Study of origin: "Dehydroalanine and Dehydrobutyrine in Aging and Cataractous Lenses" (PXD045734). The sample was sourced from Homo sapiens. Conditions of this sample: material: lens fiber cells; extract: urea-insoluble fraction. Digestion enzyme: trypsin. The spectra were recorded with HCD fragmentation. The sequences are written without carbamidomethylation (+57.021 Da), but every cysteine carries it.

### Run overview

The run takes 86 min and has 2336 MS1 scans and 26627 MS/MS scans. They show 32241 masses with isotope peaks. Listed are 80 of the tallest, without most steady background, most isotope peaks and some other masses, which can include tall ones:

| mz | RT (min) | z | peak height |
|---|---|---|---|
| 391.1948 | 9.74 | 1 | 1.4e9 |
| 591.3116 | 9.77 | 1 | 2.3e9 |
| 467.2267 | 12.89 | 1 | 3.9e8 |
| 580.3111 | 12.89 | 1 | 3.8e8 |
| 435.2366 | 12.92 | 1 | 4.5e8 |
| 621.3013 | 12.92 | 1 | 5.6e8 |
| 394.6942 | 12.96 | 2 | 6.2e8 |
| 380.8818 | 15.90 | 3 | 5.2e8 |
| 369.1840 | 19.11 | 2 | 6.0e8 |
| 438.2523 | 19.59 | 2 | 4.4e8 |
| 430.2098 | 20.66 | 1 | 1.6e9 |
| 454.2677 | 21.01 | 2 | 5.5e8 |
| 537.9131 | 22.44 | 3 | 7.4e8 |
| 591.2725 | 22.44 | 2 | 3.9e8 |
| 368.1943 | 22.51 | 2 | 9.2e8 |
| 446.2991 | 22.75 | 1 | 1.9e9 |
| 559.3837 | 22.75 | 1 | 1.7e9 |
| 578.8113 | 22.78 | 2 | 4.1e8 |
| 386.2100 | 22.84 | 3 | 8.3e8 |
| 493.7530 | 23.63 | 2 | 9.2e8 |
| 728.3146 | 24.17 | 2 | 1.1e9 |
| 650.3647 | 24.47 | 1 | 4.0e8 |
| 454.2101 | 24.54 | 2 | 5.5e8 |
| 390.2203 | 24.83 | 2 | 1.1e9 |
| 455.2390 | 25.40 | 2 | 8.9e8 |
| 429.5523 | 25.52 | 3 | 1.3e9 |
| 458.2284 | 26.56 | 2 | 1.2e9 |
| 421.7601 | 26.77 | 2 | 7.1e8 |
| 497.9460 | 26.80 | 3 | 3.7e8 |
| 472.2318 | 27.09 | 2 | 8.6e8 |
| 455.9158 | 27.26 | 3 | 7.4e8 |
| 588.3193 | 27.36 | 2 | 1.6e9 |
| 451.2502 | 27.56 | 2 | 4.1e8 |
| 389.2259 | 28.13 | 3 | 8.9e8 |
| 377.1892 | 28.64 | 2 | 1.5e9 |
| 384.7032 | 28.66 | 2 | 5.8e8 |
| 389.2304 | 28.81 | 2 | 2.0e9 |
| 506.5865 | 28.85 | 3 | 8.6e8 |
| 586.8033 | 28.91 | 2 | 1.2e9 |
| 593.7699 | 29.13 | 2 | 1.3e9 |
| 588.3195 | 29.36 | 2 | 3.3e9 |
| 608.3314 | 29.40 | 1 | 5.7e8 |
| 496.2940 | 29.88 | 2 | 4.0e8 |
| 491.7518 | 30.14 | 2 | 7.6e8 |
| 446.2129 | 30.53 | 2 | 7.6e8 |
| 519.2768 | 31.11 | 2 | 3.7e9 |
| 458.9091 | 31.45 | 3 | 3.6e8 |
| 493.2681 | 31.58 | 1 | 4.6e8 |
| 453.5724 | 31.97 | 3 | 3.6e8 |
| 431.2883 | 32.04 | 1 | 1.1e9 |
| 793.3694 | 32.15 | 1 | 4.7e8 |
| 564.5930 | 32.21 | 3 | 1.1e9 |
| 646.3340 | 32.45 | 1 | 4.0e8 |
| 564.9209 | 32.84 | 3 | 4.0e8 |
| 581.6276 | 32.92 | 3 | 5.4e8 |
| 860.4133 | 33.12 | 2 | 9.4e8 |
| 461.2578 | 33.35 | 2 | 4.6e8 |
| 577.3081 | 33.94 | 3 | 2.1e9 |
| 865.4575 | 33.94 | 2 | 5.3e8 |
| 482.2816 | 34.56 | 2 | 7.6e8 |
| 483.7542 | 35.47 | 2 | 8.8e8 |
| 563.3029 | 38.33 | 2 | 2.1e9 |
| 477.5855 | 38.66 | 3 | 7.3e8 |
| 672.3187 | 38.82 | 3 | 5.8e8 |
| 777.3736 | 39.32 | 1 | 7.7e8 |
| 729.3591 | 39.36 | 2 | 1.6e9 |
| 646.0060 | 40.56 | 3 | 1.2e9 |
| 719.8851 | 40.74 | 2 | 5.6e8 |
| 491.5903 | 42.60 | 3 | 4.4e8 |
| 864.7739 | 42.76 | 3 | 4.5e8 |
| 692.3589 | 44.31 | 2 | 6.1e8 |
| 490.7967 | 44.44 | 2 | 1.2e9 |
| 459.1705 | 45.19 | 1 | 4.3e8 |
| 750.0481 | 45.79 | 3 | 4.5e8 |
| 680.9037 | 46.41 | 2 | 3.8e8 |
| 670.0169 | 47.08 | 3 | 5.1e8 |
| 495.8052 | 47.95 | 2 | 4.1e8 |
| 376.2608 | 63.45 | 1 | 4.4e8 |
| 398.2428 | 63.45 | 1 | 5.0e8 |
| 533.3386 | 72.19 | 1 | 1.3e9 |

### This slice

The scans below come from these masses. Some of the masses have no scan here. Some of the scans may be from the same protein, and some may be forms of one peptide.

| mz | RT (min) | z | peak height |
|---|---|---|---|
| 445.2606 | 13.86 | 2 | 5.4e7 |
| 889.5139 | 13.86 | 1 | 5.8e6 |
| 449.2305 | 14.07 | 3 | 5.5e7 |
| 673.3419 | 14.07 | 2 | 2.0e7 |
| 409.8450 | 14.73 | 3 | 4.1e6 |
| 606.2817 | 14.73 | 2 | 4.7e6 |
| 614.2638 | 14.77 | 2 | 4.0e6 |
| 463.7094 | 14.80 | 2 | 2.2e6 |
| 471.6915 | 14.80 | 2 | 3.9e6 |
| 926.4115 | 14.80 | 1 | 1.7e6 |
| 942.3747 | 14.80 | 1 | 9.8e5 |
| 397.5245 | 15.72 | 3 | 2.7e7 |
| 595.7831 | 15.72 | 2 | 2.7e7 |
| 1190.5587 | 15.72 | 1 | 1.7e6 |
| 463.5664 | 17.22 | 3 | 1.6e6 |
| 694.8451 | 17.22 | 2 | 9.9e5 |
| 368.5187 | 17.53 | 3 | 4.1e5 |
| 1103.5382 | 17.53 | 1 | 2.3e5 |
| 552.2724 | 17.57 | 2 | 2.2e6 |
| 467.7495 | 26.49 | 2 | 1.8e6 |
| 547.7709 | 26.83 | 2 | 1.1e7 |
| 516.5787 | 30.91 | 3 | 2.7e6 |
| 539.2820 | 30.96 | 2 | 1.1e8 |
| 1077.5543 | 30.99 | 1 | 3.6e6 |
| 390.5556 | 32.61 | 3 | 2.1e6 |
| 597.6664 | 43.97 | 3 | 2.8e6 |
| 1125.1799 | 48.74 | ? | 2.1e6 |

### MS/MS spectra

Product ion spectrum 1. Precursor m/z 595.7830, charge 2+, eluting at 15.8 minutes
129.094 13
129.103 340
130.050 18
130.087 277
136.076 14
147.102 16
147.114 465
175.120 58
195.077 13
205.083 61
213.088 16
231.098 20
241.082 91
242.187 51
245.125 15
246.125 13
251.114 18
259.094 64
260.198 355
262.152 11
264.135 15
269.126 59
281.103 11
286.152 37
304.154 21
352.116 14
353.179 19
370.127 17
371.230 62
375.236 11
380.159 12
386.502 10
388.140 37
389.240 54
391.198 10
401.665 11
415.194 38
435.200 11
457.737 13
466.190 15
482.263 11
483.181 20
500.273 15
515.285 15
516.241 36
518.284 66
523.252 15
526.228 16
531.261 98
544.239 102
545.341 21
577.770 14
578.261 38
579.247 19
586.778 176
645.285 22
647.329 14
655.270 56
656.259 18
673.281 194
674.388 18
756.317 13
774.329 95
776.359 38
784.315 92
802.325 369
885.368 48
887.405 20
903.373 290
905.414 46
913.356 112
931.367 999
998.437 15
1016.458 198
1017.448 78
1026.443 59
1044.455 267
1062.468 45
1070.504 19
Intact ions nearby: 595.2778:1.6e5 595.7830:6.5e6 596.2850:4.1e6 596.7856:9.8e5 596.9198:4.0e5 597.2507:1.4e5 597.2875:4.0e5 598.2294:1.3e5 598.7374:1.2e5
Proposed peptides: {"EREEEEQ[Deamidated]LK": "almost certain, 99%"}
Explained peaks: {"129.10": "y_1-18", "130.09": "y_1-17", "147.11": "y_1", "231.10": "EE-28 internal", "241.08": "EE-18 internal", "242.19": "y_2-18", "259.09": "EE internal", "260.20": "y_2", "269.13": "b_2-17", "286.15": "b_2", "370.13": "EEE-18 internal", "371.23": "y_3-18", "388.14": "EEE internal", "389.24": "y_3", "401.67": "b_6^2", "415.19": "b_3", "466.19": "b_7^2", "500.27": "y_4-18", "516.24": "a_4", "518.28": "y_4", "526.23": "b_4-18", "531.26": "y_8^2", "544.24": "b_4", "586.78": "prec-18^2", "645.29": "a_5", "647.33": "y_5", "655.27": "b_5-18", "656.26": "b_5-17", "673.28": "b_5", "774.33": "a_6", "784.32": "b_6-18", "802.33": "b_6", "887.41": "y_7-18", "903.37": "a_7", "905.41": "y_7", "913.36": "b_7-18", "931.37": "b_7", "1016.46": "a_8", "1026.44": "b_8-18", "1044.46": "b_8"}

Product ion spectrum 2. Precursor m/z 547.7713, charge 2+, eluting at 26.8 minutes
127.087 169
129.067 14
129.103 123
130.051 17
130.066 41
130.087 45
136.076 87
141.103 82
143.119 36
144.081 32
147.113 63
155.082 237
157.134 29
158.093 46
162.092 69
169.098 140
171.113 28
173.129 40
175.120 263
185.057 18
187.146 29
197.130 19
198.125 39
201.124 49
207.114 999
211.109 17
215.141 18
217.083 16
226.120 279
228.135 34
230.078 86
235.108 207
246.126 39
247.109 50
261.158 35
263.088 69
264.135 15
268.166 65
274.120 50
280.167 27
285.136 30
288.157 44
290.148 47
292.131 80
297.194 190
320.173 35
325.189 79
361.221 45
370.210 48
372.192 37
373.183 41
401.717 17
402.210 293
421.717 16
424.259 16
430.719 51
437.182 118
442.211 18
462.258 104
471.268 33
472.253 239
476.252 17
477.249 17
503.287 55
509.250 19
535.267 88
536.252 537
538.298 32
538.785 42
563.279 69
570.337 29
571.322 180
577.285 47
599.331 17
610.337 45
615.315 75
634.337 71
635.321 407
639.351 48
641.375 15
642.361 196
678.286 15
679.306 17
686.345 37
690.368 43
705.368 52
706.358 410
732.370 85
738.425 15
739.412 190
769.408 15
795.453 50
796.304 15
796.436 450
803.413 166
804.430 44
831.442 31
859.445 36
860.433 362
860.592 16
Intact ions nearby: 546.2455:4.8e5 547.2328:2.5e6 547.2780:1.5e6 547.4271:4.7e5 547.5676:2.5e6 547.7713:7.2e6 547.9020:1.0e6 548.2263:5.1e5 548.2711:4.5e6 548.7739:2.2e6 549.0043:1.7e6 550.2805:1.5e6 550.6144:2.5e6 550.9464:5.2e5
Proposed peptides: {"SFGPAVVM[Oxidation]N[Deamidated]R": "almost certain, 99%"}
Explained peaks: {"127.09": "GP-28 internal", "141.10": "PA-28 internal", "143.12": "AV-28 internal", "155.08": "GP internal", "158.09": "y_1-17", "169.10": "PA internal", "171.11": "AV internal", "175.12": "y_1", "207.11": "a_2", "226.12": "GPA internal", "235.11": "b_2", "264.14": "a_3", "268.17": "PAV internal", "274.12": "b_3-18", "290.15": "y_2", "292.13": "b_3", "325.19": "GPAV internal", "370.21": "y_7-64^2", "373.18": "y_3-64", "402.21": "y_7^2", "430.72": "y_8^2", "437.18": "y_3", "442.21": "b_5-18", "472.25": "y_4-64", "536.25": "y_4", "571.32": "y_5-64", "635.32": "y_5", "642.36": "y_6-64", "706.36": "y_6", "739.41": "y_7-64", "796.44": "y_8-64", "803.41": "y_7", "860.43": "y_8"}

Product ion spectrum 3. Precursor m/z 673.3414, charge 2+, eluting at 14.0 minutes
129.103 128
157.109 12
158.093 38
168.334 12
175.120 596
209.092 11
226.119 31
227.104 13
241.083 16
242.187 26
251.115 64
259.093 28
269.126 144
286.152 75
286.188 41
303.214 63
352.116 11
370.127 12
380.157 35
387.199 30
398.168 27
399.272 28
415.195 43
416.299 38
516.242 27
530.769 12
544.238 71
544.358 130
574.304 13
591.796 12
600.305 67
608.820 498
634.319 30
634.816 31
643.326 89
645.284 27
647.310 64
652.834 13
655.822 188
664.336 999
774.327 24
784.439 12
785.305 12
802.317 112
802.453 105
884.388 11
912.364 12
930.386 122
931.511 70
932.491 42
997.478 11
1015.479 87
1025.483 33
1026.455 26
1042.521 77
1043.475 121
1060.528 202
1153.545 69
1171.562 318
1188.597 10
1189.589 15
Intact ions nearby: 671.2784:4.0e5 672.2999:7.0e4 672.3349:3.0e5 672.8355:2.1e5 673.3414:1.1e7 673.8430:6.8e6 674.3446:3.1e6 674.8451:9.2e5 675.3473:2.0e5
Relative to scan 1, the neutral mass is about 155.12 Da heavier. Shared peaks include that scan's b_2, b_3, b_4 and b_6. Shifted by that mass, divided by the ion's charge: that scan's y_3 to 544.36 (y_4 here), y_7 to 1060.53 (y_8 here), y_8^2 to 608.82 (y_9^2 here).
Proposed peptides: {"EREEEEQLKR": "almost certain, 99%"}
Explained peaks: {"157.11": "y_1-18", "158.09": "y_1-17", "175.12": "y_1", "241.08": "EE-18 internal", "242.19": "LK internal", "259.09": "EE internal", "269.13": "b_2-17", "286.15": "b_2", "286.19": "y_2-17", "303.21": "y_2", "387.20": "a_3", "398.17": "b_3-17", "399.27": "y_3-17", "415.20": "b_3", "416.30": "y_3", "516.24": "a_4", "530.77": "y_8^2", "544.24": "b_4", "544.36": "y_4", "600.31": "y_9-17^2", "608.82": "y_9^2", "664.34": "prec-18^2", "774.33": "a_6", "784.44": "y_6-18", "802.32": "b_6", "912.36": "b_7-18", "930.39": "b_7", "1015.48": "a_8", "1042.52": "y_8-18", "1043.48": "b_8", "1060.53": "y_8", "1153.55": "b_9-18", "1171.56": "b_9"}

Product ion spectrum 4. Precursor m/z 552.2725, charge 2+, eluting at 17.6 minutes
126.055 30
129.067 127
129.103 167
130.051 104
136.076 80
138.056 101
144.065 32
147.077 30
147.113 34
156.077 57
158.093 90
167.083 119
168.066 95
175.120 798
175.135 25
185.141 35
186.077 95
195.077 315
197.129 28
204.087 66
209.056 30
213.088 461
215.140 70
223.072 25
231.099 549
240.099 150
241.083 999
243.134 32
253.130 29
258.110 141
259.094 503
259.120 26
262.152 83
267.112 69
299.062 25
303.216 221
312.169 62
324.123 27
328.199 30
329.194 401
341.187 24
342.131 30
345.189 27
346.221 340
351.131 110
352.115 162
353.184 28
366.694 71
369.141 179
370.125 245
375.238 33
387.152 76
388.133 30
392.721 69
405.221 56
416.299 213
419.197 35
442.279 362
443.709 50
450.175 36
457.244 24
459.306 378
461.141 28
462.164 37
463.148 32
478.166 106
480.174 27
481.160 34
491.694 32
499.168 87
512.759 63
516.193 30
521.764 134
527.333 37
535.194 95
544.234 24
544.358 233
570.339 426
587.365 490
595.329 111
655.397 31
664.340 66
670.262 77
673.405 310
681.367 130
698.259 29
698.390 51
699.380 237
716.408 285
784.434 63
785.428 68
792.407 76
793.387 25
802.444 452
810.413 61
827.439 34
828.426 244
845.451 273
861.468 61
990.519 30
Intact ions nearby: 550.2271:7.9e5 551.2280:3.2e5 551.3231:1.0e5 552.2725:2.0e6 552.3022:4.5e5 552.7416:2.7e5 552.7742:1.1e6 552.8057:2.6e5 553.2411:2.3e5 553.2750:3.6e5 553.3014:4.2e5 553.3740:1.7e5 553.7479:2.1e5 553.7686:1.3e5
Proposed peptides: {"EEEEQLK[Carbamyl]R": "highly likely, 90%"}
Explained peaks: {"158.09": "y_1-17", "175.12": "y_1", "231.10": "a_2", "240.10": "EQ-18 internal", "241.08": "b_2-18", "258.11": "EQ internal", "259.09": "b_2", "329.19": "y_2-17", "346.22": "y_2", "369.14": "EEQ-18 internal", "370.13": "b_3-18", "387.15": "EEQ internal", "388.13": "b_3", "442.28": "y_3-17", "459.31": "y_3", "499.17": "b_4-18", "516.19": "EEEQ internal", "570.34": "y_4-17", "587.37": "y_4", "699.38": "y_5-17", "716.41": "y_5", "827.44": "y_6-18", "828.43": "y_6-17", "845.45": "y_6"}

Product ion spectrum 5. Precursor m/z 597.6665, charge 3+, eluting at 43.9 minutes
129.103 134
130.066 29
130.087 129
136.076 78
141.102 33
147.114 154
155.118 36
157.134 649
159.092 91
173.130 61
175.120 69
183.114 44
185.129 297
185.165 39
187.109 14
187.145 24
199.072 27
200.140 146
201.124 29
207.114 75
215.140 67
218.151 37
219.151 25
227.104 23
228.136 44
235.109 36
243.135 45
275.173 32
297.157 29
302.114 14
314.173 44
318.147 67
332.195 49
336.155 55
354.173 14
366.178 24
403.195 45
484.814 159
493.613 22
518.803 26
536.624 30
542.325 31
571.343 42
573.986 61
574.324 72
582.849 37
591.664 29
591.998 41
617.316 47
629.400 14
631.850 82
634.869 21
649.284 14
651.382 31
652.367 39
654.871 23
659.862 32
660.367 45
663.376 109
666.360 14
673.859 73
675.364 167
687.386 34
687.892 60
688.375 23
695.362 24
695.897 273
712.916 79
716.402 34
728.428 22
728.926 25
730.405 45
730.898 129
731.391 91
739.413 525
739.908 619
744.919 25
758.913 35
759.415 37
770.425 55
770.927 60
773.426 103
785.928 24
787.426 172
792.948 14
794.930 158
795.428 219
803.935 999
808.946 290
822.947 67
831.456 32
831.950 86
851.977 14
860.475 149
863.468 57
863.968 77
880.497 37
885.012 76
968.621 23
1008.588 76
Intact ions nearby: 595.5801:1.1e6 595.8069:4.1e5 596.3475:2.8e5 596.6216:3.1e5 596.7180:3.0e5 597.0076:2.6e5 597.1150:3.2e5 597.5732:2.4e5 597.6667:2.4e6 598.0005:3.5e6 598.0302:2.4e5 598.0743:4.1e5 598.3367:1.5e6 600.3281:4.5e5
Proposed peptides: {"ALESPERPFLAILGGAK, carrying a sodium ion in place of a proton (+21.982 Da) at an undetermined site": "highly likely, 90%"}
Explained peaks: {"129.10": "y_1-18", "130.09": "y_1-17", "147.11": "y_1", "157.13": "a_2", "185.13": "b_2", "200.14": "y_2-18", "201.12": "y_2-17", "215.14": "LE-28 internal", "218.15": "y_2", "228.14": "LGG internal", "243.14": "LE internal", "275.17": "y_3", "314.17": "b_3", "332.20": "y_4", "403.20": "b_7^2", "573.99": "y_16^3", "574.32": "y_16^3 isotope", "591.66": "prec-18^3", "592.00": "prec-18^3 isotope", "617.32": "b_11^2", "629.40": "y_7", "649.28": "b_6", "673.86": "b_12^2", "687.39": "y_13-17^2", "695.90": "y_13^2", "730.41": "b_13^2", "730.90": "y_14-17^2", "739.41": "y_14^2", "758.91": "b_14^2", "759.42": "b_14^2 isotope", "787.43": "b_15^2", "794.93": "y_15-18^2", "795.43": "y_15-17^2", "803.94": "y_15^2", "822.95": "b_16^2", "860.48": "y_16^2"}

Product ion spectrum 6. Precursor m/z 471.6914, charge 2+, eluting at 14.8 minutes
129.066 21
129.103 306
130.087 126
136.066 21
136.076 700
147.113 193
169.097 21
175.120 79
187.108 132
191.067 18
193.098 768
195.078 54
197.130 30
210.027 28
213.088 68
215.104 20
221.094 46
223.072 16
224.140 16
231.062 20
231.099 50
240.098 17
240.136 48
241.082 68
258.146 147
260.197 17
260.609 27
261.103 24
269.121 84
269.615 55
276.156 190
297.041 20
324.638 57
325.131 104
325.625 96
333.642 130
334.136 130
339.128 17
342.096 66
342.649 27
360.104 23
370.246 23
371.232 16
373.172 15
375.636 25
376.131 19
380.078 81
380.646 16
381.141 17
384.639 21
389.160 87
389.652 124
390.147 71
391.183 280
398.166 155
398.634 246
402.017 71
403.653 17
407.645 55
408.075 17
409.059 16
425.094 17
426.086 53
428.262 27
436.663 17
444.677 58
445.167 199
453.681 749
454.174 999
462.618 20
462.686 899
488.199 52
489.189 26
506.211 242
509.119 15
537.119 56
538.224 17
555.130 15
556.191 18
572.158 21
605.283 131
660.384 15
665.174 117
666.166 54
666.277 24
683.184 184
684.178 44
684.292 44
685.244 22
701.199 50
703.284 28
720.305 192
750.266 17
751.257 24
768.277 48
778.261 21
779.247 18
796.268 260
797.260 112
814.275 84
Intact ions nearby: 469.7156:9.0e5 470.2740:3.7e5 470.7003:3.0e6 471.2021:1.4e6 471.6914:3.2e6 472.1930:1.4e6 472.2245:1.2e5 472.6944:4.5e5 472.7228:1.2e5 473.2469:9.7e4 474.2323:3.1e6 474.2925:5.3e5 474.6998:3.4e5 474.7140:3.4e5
Compared with scan 1, this peptide measures about 248.18 Da lighter. The peaks in common include that scan's y_1 and y_2. Moved by the same mass: scan 1's b_7 to 683.18 (b_5 here), b_8 to 796.27 (b_6 here).
Proposed peptides: {"EEEEQLK with a calcium ion in place of two protons (+37.947 Da); the site is not settled": "highly likely, 90%"}
Explained peaks: {"129.10": "y_1-18", "130.09": "y_1-17", "147.11": "y_1", "231.10": "a_2", "241.08": "b_2-18", "260.20": "y_2", "333.64": "y_5-18^2", "334.14": "y_5-17^2", "342.65": "y_5^2", "370.25": "y_3-18", "371.23": "y_3-17", "398.17": "y_6-18^2", "408.08": "b_3-18", "426.09": "b_3", "462.69": "prec-18^2", "537.12": "b_4-18", "555.13": "b_4", "665.17": "b_5-18", "666.17": "b_5-17", "666.28": "y_5-18", "683.18": "b_5", "684.29": "y_5", "768.28": "a_6", "778.26": "b_6-18", "779.25": "b_6-17", "796.27": "b_6"}

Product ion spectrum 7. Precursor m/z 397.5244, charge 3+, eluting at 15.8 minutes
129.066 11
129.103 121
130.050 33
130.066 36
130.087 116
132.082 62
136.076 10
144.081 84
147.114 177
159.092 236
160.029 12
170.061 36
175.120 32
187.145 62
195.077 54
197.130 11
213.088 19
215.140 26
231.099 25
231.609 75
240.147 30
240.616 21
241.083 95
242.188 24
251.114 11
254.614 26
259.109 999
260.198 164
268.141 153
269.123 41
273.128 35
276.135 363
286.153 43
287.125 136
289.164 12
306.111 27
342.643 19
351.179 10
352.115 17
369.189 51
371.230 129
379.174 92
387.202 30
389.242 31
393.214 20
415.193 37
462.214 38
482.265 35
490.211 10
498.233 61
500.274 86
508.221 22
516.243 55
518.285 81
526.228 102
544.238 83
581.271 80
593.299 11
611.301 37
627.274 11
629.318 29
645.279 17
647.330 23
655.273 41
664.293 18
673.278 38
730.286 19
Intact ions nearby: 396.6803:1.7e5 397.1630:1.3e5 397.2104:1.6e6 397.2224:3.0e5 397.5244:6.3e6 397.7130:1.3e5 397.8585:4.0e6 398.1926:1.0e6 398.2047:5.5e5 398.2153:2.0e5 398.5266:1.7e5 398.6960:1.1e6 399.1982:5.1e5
Same neutral mass as scan 1, in a different charge state and at about the same time. Recurring here: scan 1's b_3, b_4, b_5, y_1, y_2, y_3, y_4 and y_5.
Proposed peptides: {"EREEEEQ[Deamidated]LK": "almost certain, 99%"}
Explained peaks: {"129.10": "y_1-18", "130.09": "y_1-17", "147.11": "y_1", "242.19": "y_2-18", "260.20": "y_2", "268.14": "b_2-18", "269.12": "b_2-17", "286.15": "b_2", "371.23": "y_3-18", "387.20": "a_3", "389.24": "y_3", "415.19": "b_3", "500.27": "y_4-18", "516.24": "a_4", "518.29": "y_4", "526.23": "b_4-18", "544.24": "b_4", "629.32": "y_5-18", "647.33": "y_5", "655.27": "b_5-18", "673.28": "b_5"}

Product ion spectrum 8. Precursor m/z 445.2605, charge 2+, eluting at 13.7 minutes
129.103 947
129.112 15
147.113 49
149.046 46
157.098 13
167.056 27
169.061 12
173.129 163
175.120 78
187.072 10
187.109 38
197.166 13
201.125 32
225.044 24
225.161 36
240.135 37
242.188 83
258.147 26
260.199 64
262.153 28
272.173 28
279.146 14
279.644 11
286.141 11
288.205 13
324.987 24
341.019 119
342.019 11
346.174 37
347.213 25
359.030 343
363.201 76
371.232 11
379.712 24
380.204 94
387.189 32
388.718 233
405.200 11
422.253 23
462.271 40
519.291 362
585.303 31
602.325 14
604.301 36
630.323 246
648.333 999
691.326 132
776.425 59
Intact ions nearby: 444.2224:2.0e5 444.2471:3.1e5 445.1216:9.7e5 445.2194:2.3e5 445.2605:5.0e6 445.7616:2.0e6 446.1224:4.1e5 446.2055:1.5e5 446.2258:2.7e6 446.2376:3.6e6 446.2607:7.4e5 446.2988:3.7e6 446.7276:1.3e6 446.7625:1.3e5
Proposed peptides: {"LKQ[Deamidated]GVTSR": "almost certain, 99%"}
Explained peaks: {"129.10": "GV-28 internal", "157.10": "GV internal", "173.13": "VT-28 internal", "175.12": "y_1", "187.07": "Q[Deamidated]G internal", "201.13": "VT internal", "225.16": "b_2-17", "242.19": "b_2", "258.15": "KQ[Deamidated] internal", "262.15": "y_2", "286.14": "Q[Deamidated]GV internal", "346.17": "y_3-17", "363.20": "y_3", "371.23": "b_3", "379.71": "y_7-18^2", "380.20": "y_7-17^2", "387.19": "Q[Deamidated]GVT internal", "388.72": "y_7^2", "462.27": "y_4", "519.29": "y_5", "630.32": "y_6-18", "648.33": "y_6", "776.43": "y_7"}

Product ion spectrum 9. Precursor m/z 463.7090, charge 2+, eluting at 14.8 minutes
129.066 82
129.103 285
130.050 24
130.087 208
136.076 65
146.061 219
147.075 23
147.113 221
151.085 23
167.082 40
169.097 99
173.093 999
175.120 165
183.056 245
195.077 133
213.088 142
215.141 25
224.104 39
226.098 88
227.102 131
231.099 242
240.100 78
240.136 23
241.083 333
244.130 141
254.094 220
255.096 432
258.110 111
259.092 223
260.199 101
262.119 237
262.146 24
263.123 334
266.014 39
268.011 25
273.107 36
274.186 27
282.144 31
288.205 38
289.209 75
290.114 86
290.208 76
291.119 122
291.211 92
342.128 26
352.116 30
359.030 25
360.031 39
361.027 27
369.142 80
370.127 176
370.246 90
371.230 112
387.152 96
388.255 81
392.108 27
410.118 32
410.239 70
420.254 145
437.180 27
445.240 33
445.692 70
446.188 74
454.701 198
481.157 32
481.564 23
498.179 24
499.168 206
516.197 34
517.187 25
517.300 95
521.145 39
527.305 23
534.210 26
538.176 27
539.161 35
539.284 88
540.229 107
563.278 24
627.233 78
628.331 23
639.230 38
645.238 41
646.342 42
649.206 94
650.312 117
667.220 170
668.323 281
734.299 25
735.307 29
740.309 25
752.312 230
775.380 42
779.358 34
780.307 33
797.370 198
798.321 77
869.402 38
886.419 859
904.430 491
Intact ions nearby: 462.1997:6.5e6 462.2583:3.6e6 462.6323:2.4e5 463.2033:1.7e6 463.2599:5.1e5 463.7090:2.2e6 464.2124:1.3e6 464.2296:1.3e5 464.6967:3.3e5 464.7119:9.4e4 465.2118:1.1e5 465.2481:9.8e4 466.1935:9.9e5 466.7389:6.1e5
Relative to scan 6, the neutral mass is about 15.96 Da lighter. Shared peaks include that scan's y_1 and y_2. Moved by the same mass: that scan's b_3 to 410.12, b_4 to 539.16, b_5 to 667.22, b_6 to 780.31, y_5 to 668.32.
Proposed peptides: {"EEEEQLK with a sodium ion in place of a proton (+21.982 Da) (unlocalised)": "highly likely, 90%"}
Explained peaks: {"129.10": "y_1-18", "130.09": "y_1-17", "147.11": "y_1", "231.10": "a_2", "241.08": "b_2-18", "259.09": "b_2", "260.20": "y_2", "370.25": "y_3-18", "371.23": "y_3-17", "388.26": "y_3", "392.11": "b_3-18", "410.12": "b_3", "454.70": "prec-18^2", "517.30": "y_4", "521.15": "b_4-18", "538.18": "EE[Cation:Na]EQ internal", "539.16": "b_4", "639.23": "a_5", "649.21": "b_5-18", "650.31": "y_5-18", "667.22": "b_5", "668.32": "y_5", "752.31": "a_6", "779.36": "y_6-18", "780.31": "b_6", "797.37": "y_6"}

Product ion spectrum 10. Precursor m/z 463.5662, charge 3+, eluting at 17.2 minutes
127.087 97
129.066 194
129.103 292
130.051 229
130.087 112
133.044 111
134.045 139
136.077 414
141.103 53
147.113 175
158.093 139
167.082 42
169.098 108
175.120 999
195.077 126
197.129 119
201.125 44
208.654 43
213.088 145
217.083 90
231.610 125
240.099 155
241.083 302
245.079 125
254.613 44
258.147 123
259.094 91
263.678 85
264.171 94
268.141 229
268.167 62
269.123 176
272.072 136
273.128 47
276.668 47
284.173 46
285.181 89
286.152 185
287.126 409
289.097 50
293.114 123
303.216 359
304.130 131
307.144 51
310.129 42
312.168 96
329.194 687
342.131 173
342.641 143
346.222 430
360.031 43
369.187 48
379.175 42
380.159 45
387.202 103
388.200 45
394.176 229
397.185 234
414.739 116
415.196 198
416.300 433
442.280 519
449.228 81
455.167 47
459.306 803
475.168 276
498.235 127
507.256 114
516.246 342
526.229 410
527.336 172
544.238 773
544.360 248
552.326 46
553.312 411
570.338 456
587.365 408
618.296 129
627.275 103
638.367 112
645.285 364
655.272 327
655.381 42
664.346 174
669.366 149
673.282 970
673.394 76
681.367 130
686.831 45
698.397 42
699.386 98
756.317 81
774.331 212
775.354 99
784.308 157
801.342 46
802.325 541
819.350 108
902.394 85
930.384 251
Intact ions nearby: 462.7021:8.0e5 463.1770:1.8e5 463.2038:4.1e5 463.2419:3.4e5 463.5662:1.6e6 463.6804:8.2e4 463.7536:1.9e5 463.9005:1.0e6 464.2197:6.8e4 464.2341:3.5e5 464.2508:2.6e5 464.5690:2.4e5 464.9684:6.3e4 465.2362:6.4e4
Compared with scan 3, this peptide measures about 43.01 Da heavier. Recurring here: scan 3's b_2, b_3, b_4, b_6, b_7 and y_1. Shifted by that mass: that scan's y_2 to 346.22, y_3 to 459.31, y_4 to 587.37.
Proposed peptides: {"EREEEEQLK[Carbamyl]R": "highly likely, 90%"}
Explained peaks: {"158.09": "y_1-17", "175.12": "y_1", "241.08": "EE-18 internal", "259.09": "EE internal", "268.14": "b_2-18", "269.12": "b_2-17", "286.15": "b_2", "329.19": "y_2-17", "346.22": "y_2", "387.20": "a_3", "397.19": "b_3-18", "415.20": "b_3", "442.28": "y_3-17", "459.31": "y_3", "516.25": "a_4", "526.23": "b_4-18", "544.24": "b_4", "570.34": "y_4-17", "587.37": "y_4", "645.29": "a_5", "655.27": "b_5-18", "673.28": "b_5", "698.40": "y_5-18", "699.39": "y_5-17", "774.33": "a_6", "784.31": "b_6-18", "802.33": "b_6", "902.39": "a_7", "930.38": "b_7"}

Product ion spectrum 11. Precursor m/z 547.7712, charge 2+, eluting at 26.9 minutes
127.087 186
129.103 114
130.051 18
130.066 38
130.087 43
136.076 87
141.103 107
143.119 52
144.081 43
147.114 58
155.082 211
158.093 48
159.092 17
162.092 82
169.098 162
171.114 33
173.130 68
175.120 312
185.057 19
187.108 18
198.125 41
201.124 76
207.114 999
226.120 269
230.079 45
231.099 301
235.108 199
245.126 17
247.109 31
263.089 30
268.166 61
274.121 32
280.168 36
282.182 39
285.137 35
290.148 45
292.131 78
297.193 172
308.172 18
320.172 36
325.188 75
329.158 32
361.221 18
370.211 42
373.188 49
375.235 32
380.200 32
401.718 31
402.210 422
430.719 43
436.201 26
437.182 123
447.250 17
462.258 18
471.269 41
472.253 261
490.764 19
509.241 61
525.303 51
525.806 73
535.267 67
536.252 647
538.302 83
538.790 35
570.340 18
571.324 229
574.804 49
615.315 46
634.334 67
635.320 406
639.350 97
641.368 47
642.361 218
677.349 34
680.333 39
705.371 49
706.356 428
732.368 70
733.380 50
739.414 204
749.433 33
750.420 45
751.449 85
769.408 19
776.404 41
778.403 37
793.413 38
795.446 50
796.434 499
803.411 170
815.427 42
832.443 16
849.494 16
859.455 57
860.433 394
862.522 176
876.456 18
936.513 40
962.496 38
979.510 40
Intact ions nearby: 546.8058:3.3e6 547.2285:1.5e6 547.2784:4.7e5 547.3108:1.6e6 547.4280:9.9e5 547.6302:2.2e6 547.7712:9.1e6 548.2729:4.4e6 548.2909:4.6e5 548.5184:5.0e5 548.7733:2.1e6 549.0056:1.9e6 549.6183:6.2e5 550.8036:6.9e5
The same precursor as scan 2 and at about the same time. The peaks in common include scan 2's y_3, y_4, y_5, y_6, y_7, y_7^2, y_8 and y_8^2.
Proposed peptides: {"SFGPAVVM[Oxidation]N[Deamidated]R": "almost certain, 99%"}
Explained peaks: {"127.09": "GP-28 internal", "141.10": "PA-28 internal", "143.12": "AV-28 internal", "155.08": "GP internal", "158.09": "y_1-17", "169.10": "PA internal", "171.11": "AV internal", "175.12": "y_1", "207.11": "a_2", "226.12": "GPA internal", "235.11": "b_2", "268.17": "PAV internal", "274.12": "b_3-18", "290.15": "y_2", "292.13": "b_3", "325.19": "GPAV internal", "370.21": "y_7-64^2", "373.19": "FGPA internal", "402.21": "y_7^2", "430.72": "y_8^2", "437.18": "y_3", "472.25": "y_4-64", "536.25": "y_4", "571.32": "y_5-64", "635.32": "y_5", "642.36": "y_6-64", "706.36": "y_6", "739.41": "y_7-64", "796.43": "y_8-64", "803.41": "y_7", "860.43": "y_8"}

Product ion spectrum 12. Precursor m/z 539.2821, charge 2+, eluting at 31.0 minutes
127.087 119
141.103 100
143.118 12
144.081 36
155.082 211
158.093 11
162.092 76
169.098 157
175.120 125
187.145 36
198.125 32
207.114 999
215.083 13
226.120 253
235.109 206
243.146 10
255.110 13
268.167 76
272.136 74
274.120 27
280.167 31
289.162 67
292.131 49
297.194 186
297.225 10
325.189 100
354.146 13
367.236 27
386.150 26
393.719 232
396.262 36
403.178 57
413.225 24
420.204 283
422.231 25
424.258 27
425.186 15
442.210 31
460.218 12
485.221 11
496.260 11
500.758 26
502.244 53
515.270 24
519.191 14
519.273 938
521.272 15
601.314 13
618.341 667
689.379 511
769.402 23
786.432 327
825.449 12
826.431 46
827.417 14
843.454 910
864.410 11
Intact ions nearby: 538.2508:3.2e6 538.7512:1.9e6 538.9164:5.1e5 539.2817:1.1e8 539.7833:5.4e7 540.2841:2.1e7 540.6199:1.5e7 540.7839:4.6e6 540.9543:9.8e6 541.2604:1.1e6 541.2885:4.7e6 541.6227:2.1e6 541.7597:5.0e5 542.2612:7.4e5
Relative to scan 11, the neutral mass is about 16.98 Da lighter. Recurring here: scan 11's b_2, b_3 and y_1. Moved by the same mass: scan 11's y_3 to 420.20, y_4 to 519.27, y_5 to 618.34, y_6 to 689.38, y_7 to 786.43.
Proposed peptides: {"SFGPAVVMNR": "almost certain, 99%"}
Explained peaks: {"127.09": "GP-28 internal", "141.10": "PA-28 internal", "155.08": "GP internal", "158.09": "y_1-17", "169.10": "PA internal", "175.12": "y_1", "207.11": "a_2", "226.12": "GPA internal", "235.11": "b_2", "268.17": "PAV internal", "272.14": "y_2-17", "274.12": "b_3-18", "289.16": "y_2", "292.13": "b_3", "325.19": "GPAV internal", "367.24": "PAVV internal", "393.72": "y_7^2", "403.18": "y_3-17", "420.20": "y_3", "422.23": "y_8^2", "442.21": "b_5-18", "460.22": "b_5", "502.24": "y_4-17", "519.27": "y_4", "601.31": "y_5-17", "618.34": "y_5", "689.38": "y_6", "769.40": "y_7-17", "786.43": "y_7", "826.43": "y_8-17", "843.45": "y_8"}

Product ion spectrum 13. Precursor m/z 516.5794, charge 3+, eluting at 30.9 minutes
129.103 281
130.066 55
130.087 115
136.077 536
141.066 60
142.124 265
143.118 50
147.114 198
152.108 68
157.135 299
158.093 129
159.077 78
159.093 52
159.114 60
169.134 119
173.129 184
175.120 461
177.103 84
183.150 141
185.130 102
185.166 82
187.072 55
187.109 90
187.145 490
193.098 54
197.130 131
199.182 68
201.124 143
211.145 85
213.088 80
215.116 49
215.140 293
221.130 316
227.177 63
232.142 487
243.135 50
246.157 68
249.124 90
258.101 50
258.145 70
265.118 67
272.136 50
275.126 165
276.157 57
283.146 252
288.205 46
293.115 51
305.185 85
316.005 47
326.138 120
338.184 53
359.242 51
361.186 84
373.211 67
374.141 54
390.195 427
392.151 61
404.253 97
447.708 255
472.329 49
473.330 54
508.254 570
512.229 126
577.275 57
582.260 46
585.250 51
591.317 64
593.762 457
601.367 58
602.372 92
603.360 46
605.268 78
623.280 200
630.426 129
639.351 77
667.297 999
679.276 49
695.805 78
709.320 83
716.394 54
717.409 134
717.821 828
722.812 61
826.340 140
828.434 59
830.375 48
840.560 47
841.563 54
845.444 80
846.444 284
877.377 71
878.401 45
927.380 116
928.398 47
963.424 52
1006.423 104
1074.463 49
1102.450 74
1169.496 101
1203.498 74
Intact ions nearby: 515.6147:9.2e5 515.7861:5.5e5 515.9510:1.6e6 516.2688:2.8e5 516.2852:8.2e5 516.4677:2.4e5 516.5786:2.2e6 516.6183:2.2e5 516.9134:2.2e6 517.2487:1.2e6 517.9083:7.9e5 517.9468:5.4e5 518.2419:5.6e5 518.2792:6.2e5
Proposed peptides: {"ITFYEDRDFQ[Deamidated]GR": "almost certain, 99%"}
Explained peaks: {"136.08": "immonium Y", "158.09": "y_1-17", "159.08": "Q[Deamidated]G-28 internal", "175.12": "y_1", "187.07": "Q[Deamidated]G internal", "187.15": "a_2", "197.13": "b_2-18", "215.12": "y_2-17", "215.14": "b_2", "221.13": "TF-28 internal", "232.14": "y_2", "249.12": "TF internal", "265.12": "YE-28 internal", "272.14": "DR internal", "293.12": "YE internal", "361.19": "y_3", "390.20": "y_6^2", "447.71": "y_7^2", "508.25": "y_4", "512.23": "y_8^2", "585.25": "y_9-17^2", "593.76": "y_9^2", "605.27": "y_5-18", "623.28": "y_5", "667.30": "y_10^2", "717.82": "y_11^2", "877.38": "y_7-17", "1006.42": "y_8-17", "1169.50": "y_9-17"}

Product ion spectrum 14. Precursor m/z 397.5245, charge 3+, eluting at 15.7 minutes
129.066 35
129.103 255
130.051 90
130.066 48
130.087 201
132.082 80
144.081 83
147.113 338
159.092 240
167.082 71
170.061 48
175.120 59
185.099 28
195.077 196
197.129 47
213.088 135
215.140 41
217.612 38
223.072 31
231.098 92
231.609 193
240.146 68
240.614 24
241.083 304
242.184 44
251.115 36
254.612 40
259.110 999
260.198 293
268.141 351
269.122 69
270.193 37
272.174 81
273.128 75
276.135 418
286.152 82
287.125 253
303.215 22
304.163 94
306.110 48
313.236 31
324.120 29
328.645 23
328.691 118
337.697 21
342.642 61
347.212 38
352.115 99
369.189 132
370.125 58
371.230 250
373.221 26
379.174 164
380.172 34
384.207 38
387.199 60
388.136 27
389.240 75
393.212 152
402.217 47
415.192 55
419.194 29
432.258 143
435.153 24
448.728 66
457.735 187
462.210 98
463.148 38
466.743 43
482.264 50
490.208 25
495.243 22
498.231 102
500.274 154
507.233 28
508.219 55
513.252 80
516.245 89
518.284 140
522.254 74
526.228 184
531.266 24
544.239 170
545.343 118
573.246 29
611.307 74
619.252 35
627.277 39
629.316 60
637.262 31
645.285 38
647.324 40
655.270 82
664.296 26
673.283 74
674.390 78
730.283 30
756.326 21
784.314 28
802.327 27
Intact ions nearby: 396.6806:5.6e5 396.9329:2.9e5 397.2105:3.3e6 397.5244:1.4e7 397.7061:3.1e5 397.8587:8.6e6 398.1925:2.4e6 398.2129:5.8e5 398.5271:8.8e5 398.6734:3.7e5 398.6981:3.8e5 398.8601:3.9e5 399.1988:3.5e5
The same neutral mass as scan 1, in a different charge state and at about the same time. Recurring here: scan 1's b_5, b_6, y_1, y_2, y_3, y_4, y_5 and y_8^2.
Proposed peptides: {"EREEEEQ[Deamidated]LK": "almost certain, 99%"}
Explained peaks: {"129.10": "y_1-18", "130.09": "y_1-17", "147.11": "y_1", "260.20": "y_2", "268.14": "b_2-18", "269.12": "b_2-17", "286.15": "b_2", "370.13": "EEE-18 internal", "371.23": "y_3-18", "380.17": "y_6-17^2", "387.20": "a_3", "388.14": "EEE internal", "389.24": "y_3", "415.19": "b_3", "500.27": "y_4-18", "516.25": "a_4", "518.28": "y_4", "522.25": "y_8-18^2", "526.23": "b_4-18", "531.27": "y_8^2", "544.24": "b_4", "629.32": "y_5-18", "645.29": "a_5", "647.32": "y_5", "655.27": "b_5-18", "673.28": "b_5", "784.31": "b_6-18", "802.33": "b_6"}

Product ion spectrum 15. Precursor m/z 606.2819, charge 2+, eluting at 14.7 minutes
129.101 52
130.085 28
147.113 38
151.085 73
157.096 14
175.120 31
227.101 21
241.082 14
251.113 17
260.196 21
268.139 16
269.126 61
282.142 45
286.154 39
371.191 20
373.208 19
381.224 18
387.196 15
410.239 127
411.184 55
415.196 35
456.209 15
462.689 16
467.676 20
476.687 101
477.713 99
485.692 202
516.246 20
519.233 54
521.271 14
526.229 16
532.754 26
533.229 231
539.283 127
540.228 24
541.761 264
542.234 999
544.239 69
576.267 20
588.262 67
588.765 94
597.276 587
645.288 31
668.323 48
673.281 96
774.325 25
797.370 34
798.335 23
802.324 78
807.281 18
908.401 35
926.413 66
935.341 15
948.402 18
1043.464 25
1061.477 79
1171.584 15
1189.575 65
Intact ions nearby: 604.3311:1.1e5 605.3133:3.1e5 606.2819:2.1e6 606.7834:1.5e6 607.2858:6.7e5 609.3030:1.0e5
Proposed peptides: unidentified

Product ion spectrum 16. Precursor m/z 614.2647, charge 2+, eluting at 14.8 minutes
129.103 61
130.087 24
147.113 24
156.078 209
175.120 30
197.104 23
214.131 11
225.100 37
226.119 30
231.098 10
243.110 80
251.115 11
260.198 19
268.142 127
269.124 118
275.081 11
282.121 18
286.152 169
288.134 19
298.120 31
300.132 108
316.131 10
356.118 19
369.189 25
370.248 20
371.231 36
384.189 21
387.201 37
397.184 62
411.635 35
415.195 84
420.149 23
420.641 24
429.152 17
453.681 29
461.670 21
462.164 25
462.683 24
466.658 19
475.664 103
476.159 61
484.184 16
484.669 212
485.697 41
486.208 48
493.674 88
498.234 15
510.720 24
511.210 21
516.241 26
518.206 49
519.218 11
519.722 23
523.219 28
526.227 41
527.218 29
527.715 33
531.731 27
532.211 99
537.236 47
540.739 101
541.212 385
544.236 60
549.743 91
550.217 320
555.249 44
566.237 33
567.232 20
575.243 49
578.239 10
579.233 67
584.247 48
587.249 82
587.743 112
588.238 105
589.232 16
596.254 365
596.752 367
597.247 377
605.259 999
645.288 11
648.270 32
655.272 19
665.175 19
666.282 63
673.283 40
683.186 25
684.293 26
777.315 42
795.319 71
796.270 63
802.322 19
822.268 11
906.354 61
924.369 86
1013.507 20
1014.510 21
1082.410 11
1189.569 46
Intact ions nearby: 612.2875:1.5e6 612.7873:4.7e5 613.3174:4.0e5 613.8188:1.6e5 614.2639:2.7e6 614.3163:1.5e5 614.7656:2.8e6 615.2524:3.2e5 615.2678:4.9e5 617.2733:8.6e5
Relative to scan 6, this peptide measures about 285.15 Da heavier. The peaks in common include scan 6's y_1, y_2 and y_5.
Proposed peptides: {"EREEEEQLK with a calcium ion in place of two protons (+37.947 Da) (unlocalised)": "highly likely, 90%"}
Explained peaks: {"129.10": "y_1-18", "130.09": "y_1-17", "147.11": "y_1", "260.20": "y_2", "268.14": "b_2-18", "269.12": "b_2-17", "286.15": "b_2", "370.25": "y_3-18", "371.23": "y_3-17", "387.20": "a_3", "397.18": "b_3-18", "411.64": "b_6-18^2", "415.20": "b_3", "420.64": "b_6^2", "462.68": "y_7-18^2", "475.66": "b_7-18^2", "476.16": "b_7-17^2", "484.67": "b_7^2", "516.24": "a_4", "526.23": "b_4-18", "527.22": "b_4-17", "532.21": "b_8-18^2", "537.24": "y_4-18", "540.74": "y_8-18^2", "541.21": "b_8^2", "544.24": "b_4", "549.74": "y_8^2", "555.25": "y_4", "605.26": "prec-18^2", "645.29": "a_5", "655.27": "b_5-18", "666.28": "y_5-18", "673.28": "b_5", "684.29": "y_5", "795.32": "y_6-18", "822.27": "b_6-18", "924.37": "y_7-18"}

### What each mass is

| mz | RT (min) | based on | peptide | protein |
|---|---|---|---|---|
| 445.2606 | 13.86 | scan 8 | LKQ[Deamidated]GVTSR | GJA3 |
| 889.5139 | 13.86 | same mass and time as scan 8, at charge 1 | LKQ[Deamidated]GVTSR | GJA3 |
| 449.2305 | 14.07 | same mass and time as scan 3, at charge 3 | EREEEEQLKR | GJA3 |
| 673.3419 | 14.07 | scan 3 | EREEEEQLKR | GJA3 |
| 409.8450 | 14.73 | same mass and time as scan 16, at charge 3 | EREEEEQLK plus a calcium ion in place of two protons (+37.947 Da), site not determined | GJA3 |
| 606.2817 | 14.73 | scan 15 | unlabelled | - |
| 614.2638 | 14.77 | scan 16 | EREEEEQLK and a calcium ion in place of two protons (+37.947 Da), position not fixed by the fragments | GJA3 |
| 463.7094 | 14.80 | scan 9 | EEEEQLK + a sodium ion in place of a proton (+21.982 Da) (site open) | GJA3 (or a close relative) |
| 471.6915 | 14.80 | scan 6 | EEEEQLK, carrying a calcium ion in place of two protons (+37.947 Da) at an undetermined site | GJA3 (or a close relative) |
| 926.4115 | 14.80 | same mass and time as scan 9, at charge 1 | EEEEQLK and a sodium ion in place of a proton (+21.982 Da), position not fixed by the fragments | GJA3 (or a close relative) |
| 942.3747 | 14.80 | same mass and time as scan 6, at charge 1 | EEEEQLK plus a calcium ion in place of two protons (+37.947 Da), site not determined | GJA3 (or a close relative) |
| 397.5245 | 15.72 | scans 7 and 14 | EREEEEQ[Deamidated]LK | GJA3 |
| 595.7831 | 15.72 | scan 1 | EREEEEQ[Deamidated]LK | GJA3 |
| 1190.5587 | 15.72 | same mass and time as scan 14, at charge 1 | EREEEEQ[Deamidated]LK | GJA3 |
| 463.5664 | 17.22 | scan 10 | EREEEEQLK[Carbamyl]R | GJA3 |
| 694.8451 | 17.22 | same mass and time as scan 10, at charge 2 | EREEEEQLK[Carbamyl]R | GJA3 |
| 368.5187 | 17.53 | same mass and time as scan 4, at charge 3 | EEEEQLK[Carbamyl]R | GJA3 |
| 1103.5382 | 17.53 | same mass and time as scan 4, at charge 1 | EEEEQLK[Carbamyl]R | GJA3 |
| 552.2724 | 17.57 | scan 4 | EEEEQLK[Carbamyl]R | GJA3 |
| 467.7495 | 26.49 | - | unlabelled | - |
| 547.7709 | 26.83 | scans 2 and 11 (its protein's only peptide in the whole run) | SFGPAVVM[Oxidation]N[Deamidated]R | AQP5 (rests on one peptide) |
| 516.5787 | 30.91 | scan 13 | ITFYEDRDFQ[Deamidated]GR | CRYGA |
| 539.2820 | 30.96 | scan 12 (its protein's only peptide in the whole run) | SFGPAVVMNR | AQP5 (rests on one peptide) |
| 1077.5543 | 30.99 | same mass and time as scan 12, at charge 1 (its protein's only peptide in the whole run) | SFGPAVVMNR | AQP5 (rests on one peptide) |
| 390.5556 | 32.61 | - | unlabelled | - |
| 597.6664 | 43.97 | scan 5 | ALESPERPFLAILGGAK with a sodium ion in place of a proton (+21.982 Da); the site is not settled | PGK1 |
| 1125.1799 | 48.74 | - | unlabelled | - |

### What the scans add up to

- Scans 1, 3, 4, 6, 7, 8, 9, 10, 14 and 16: 5 peptides of Gap junction alpha-3 protein (GJA3, Q9Y6H8). These scans cover residues 108-117 and 230-237 of its 435 residues. 1 of the peptides could also come from a close relative.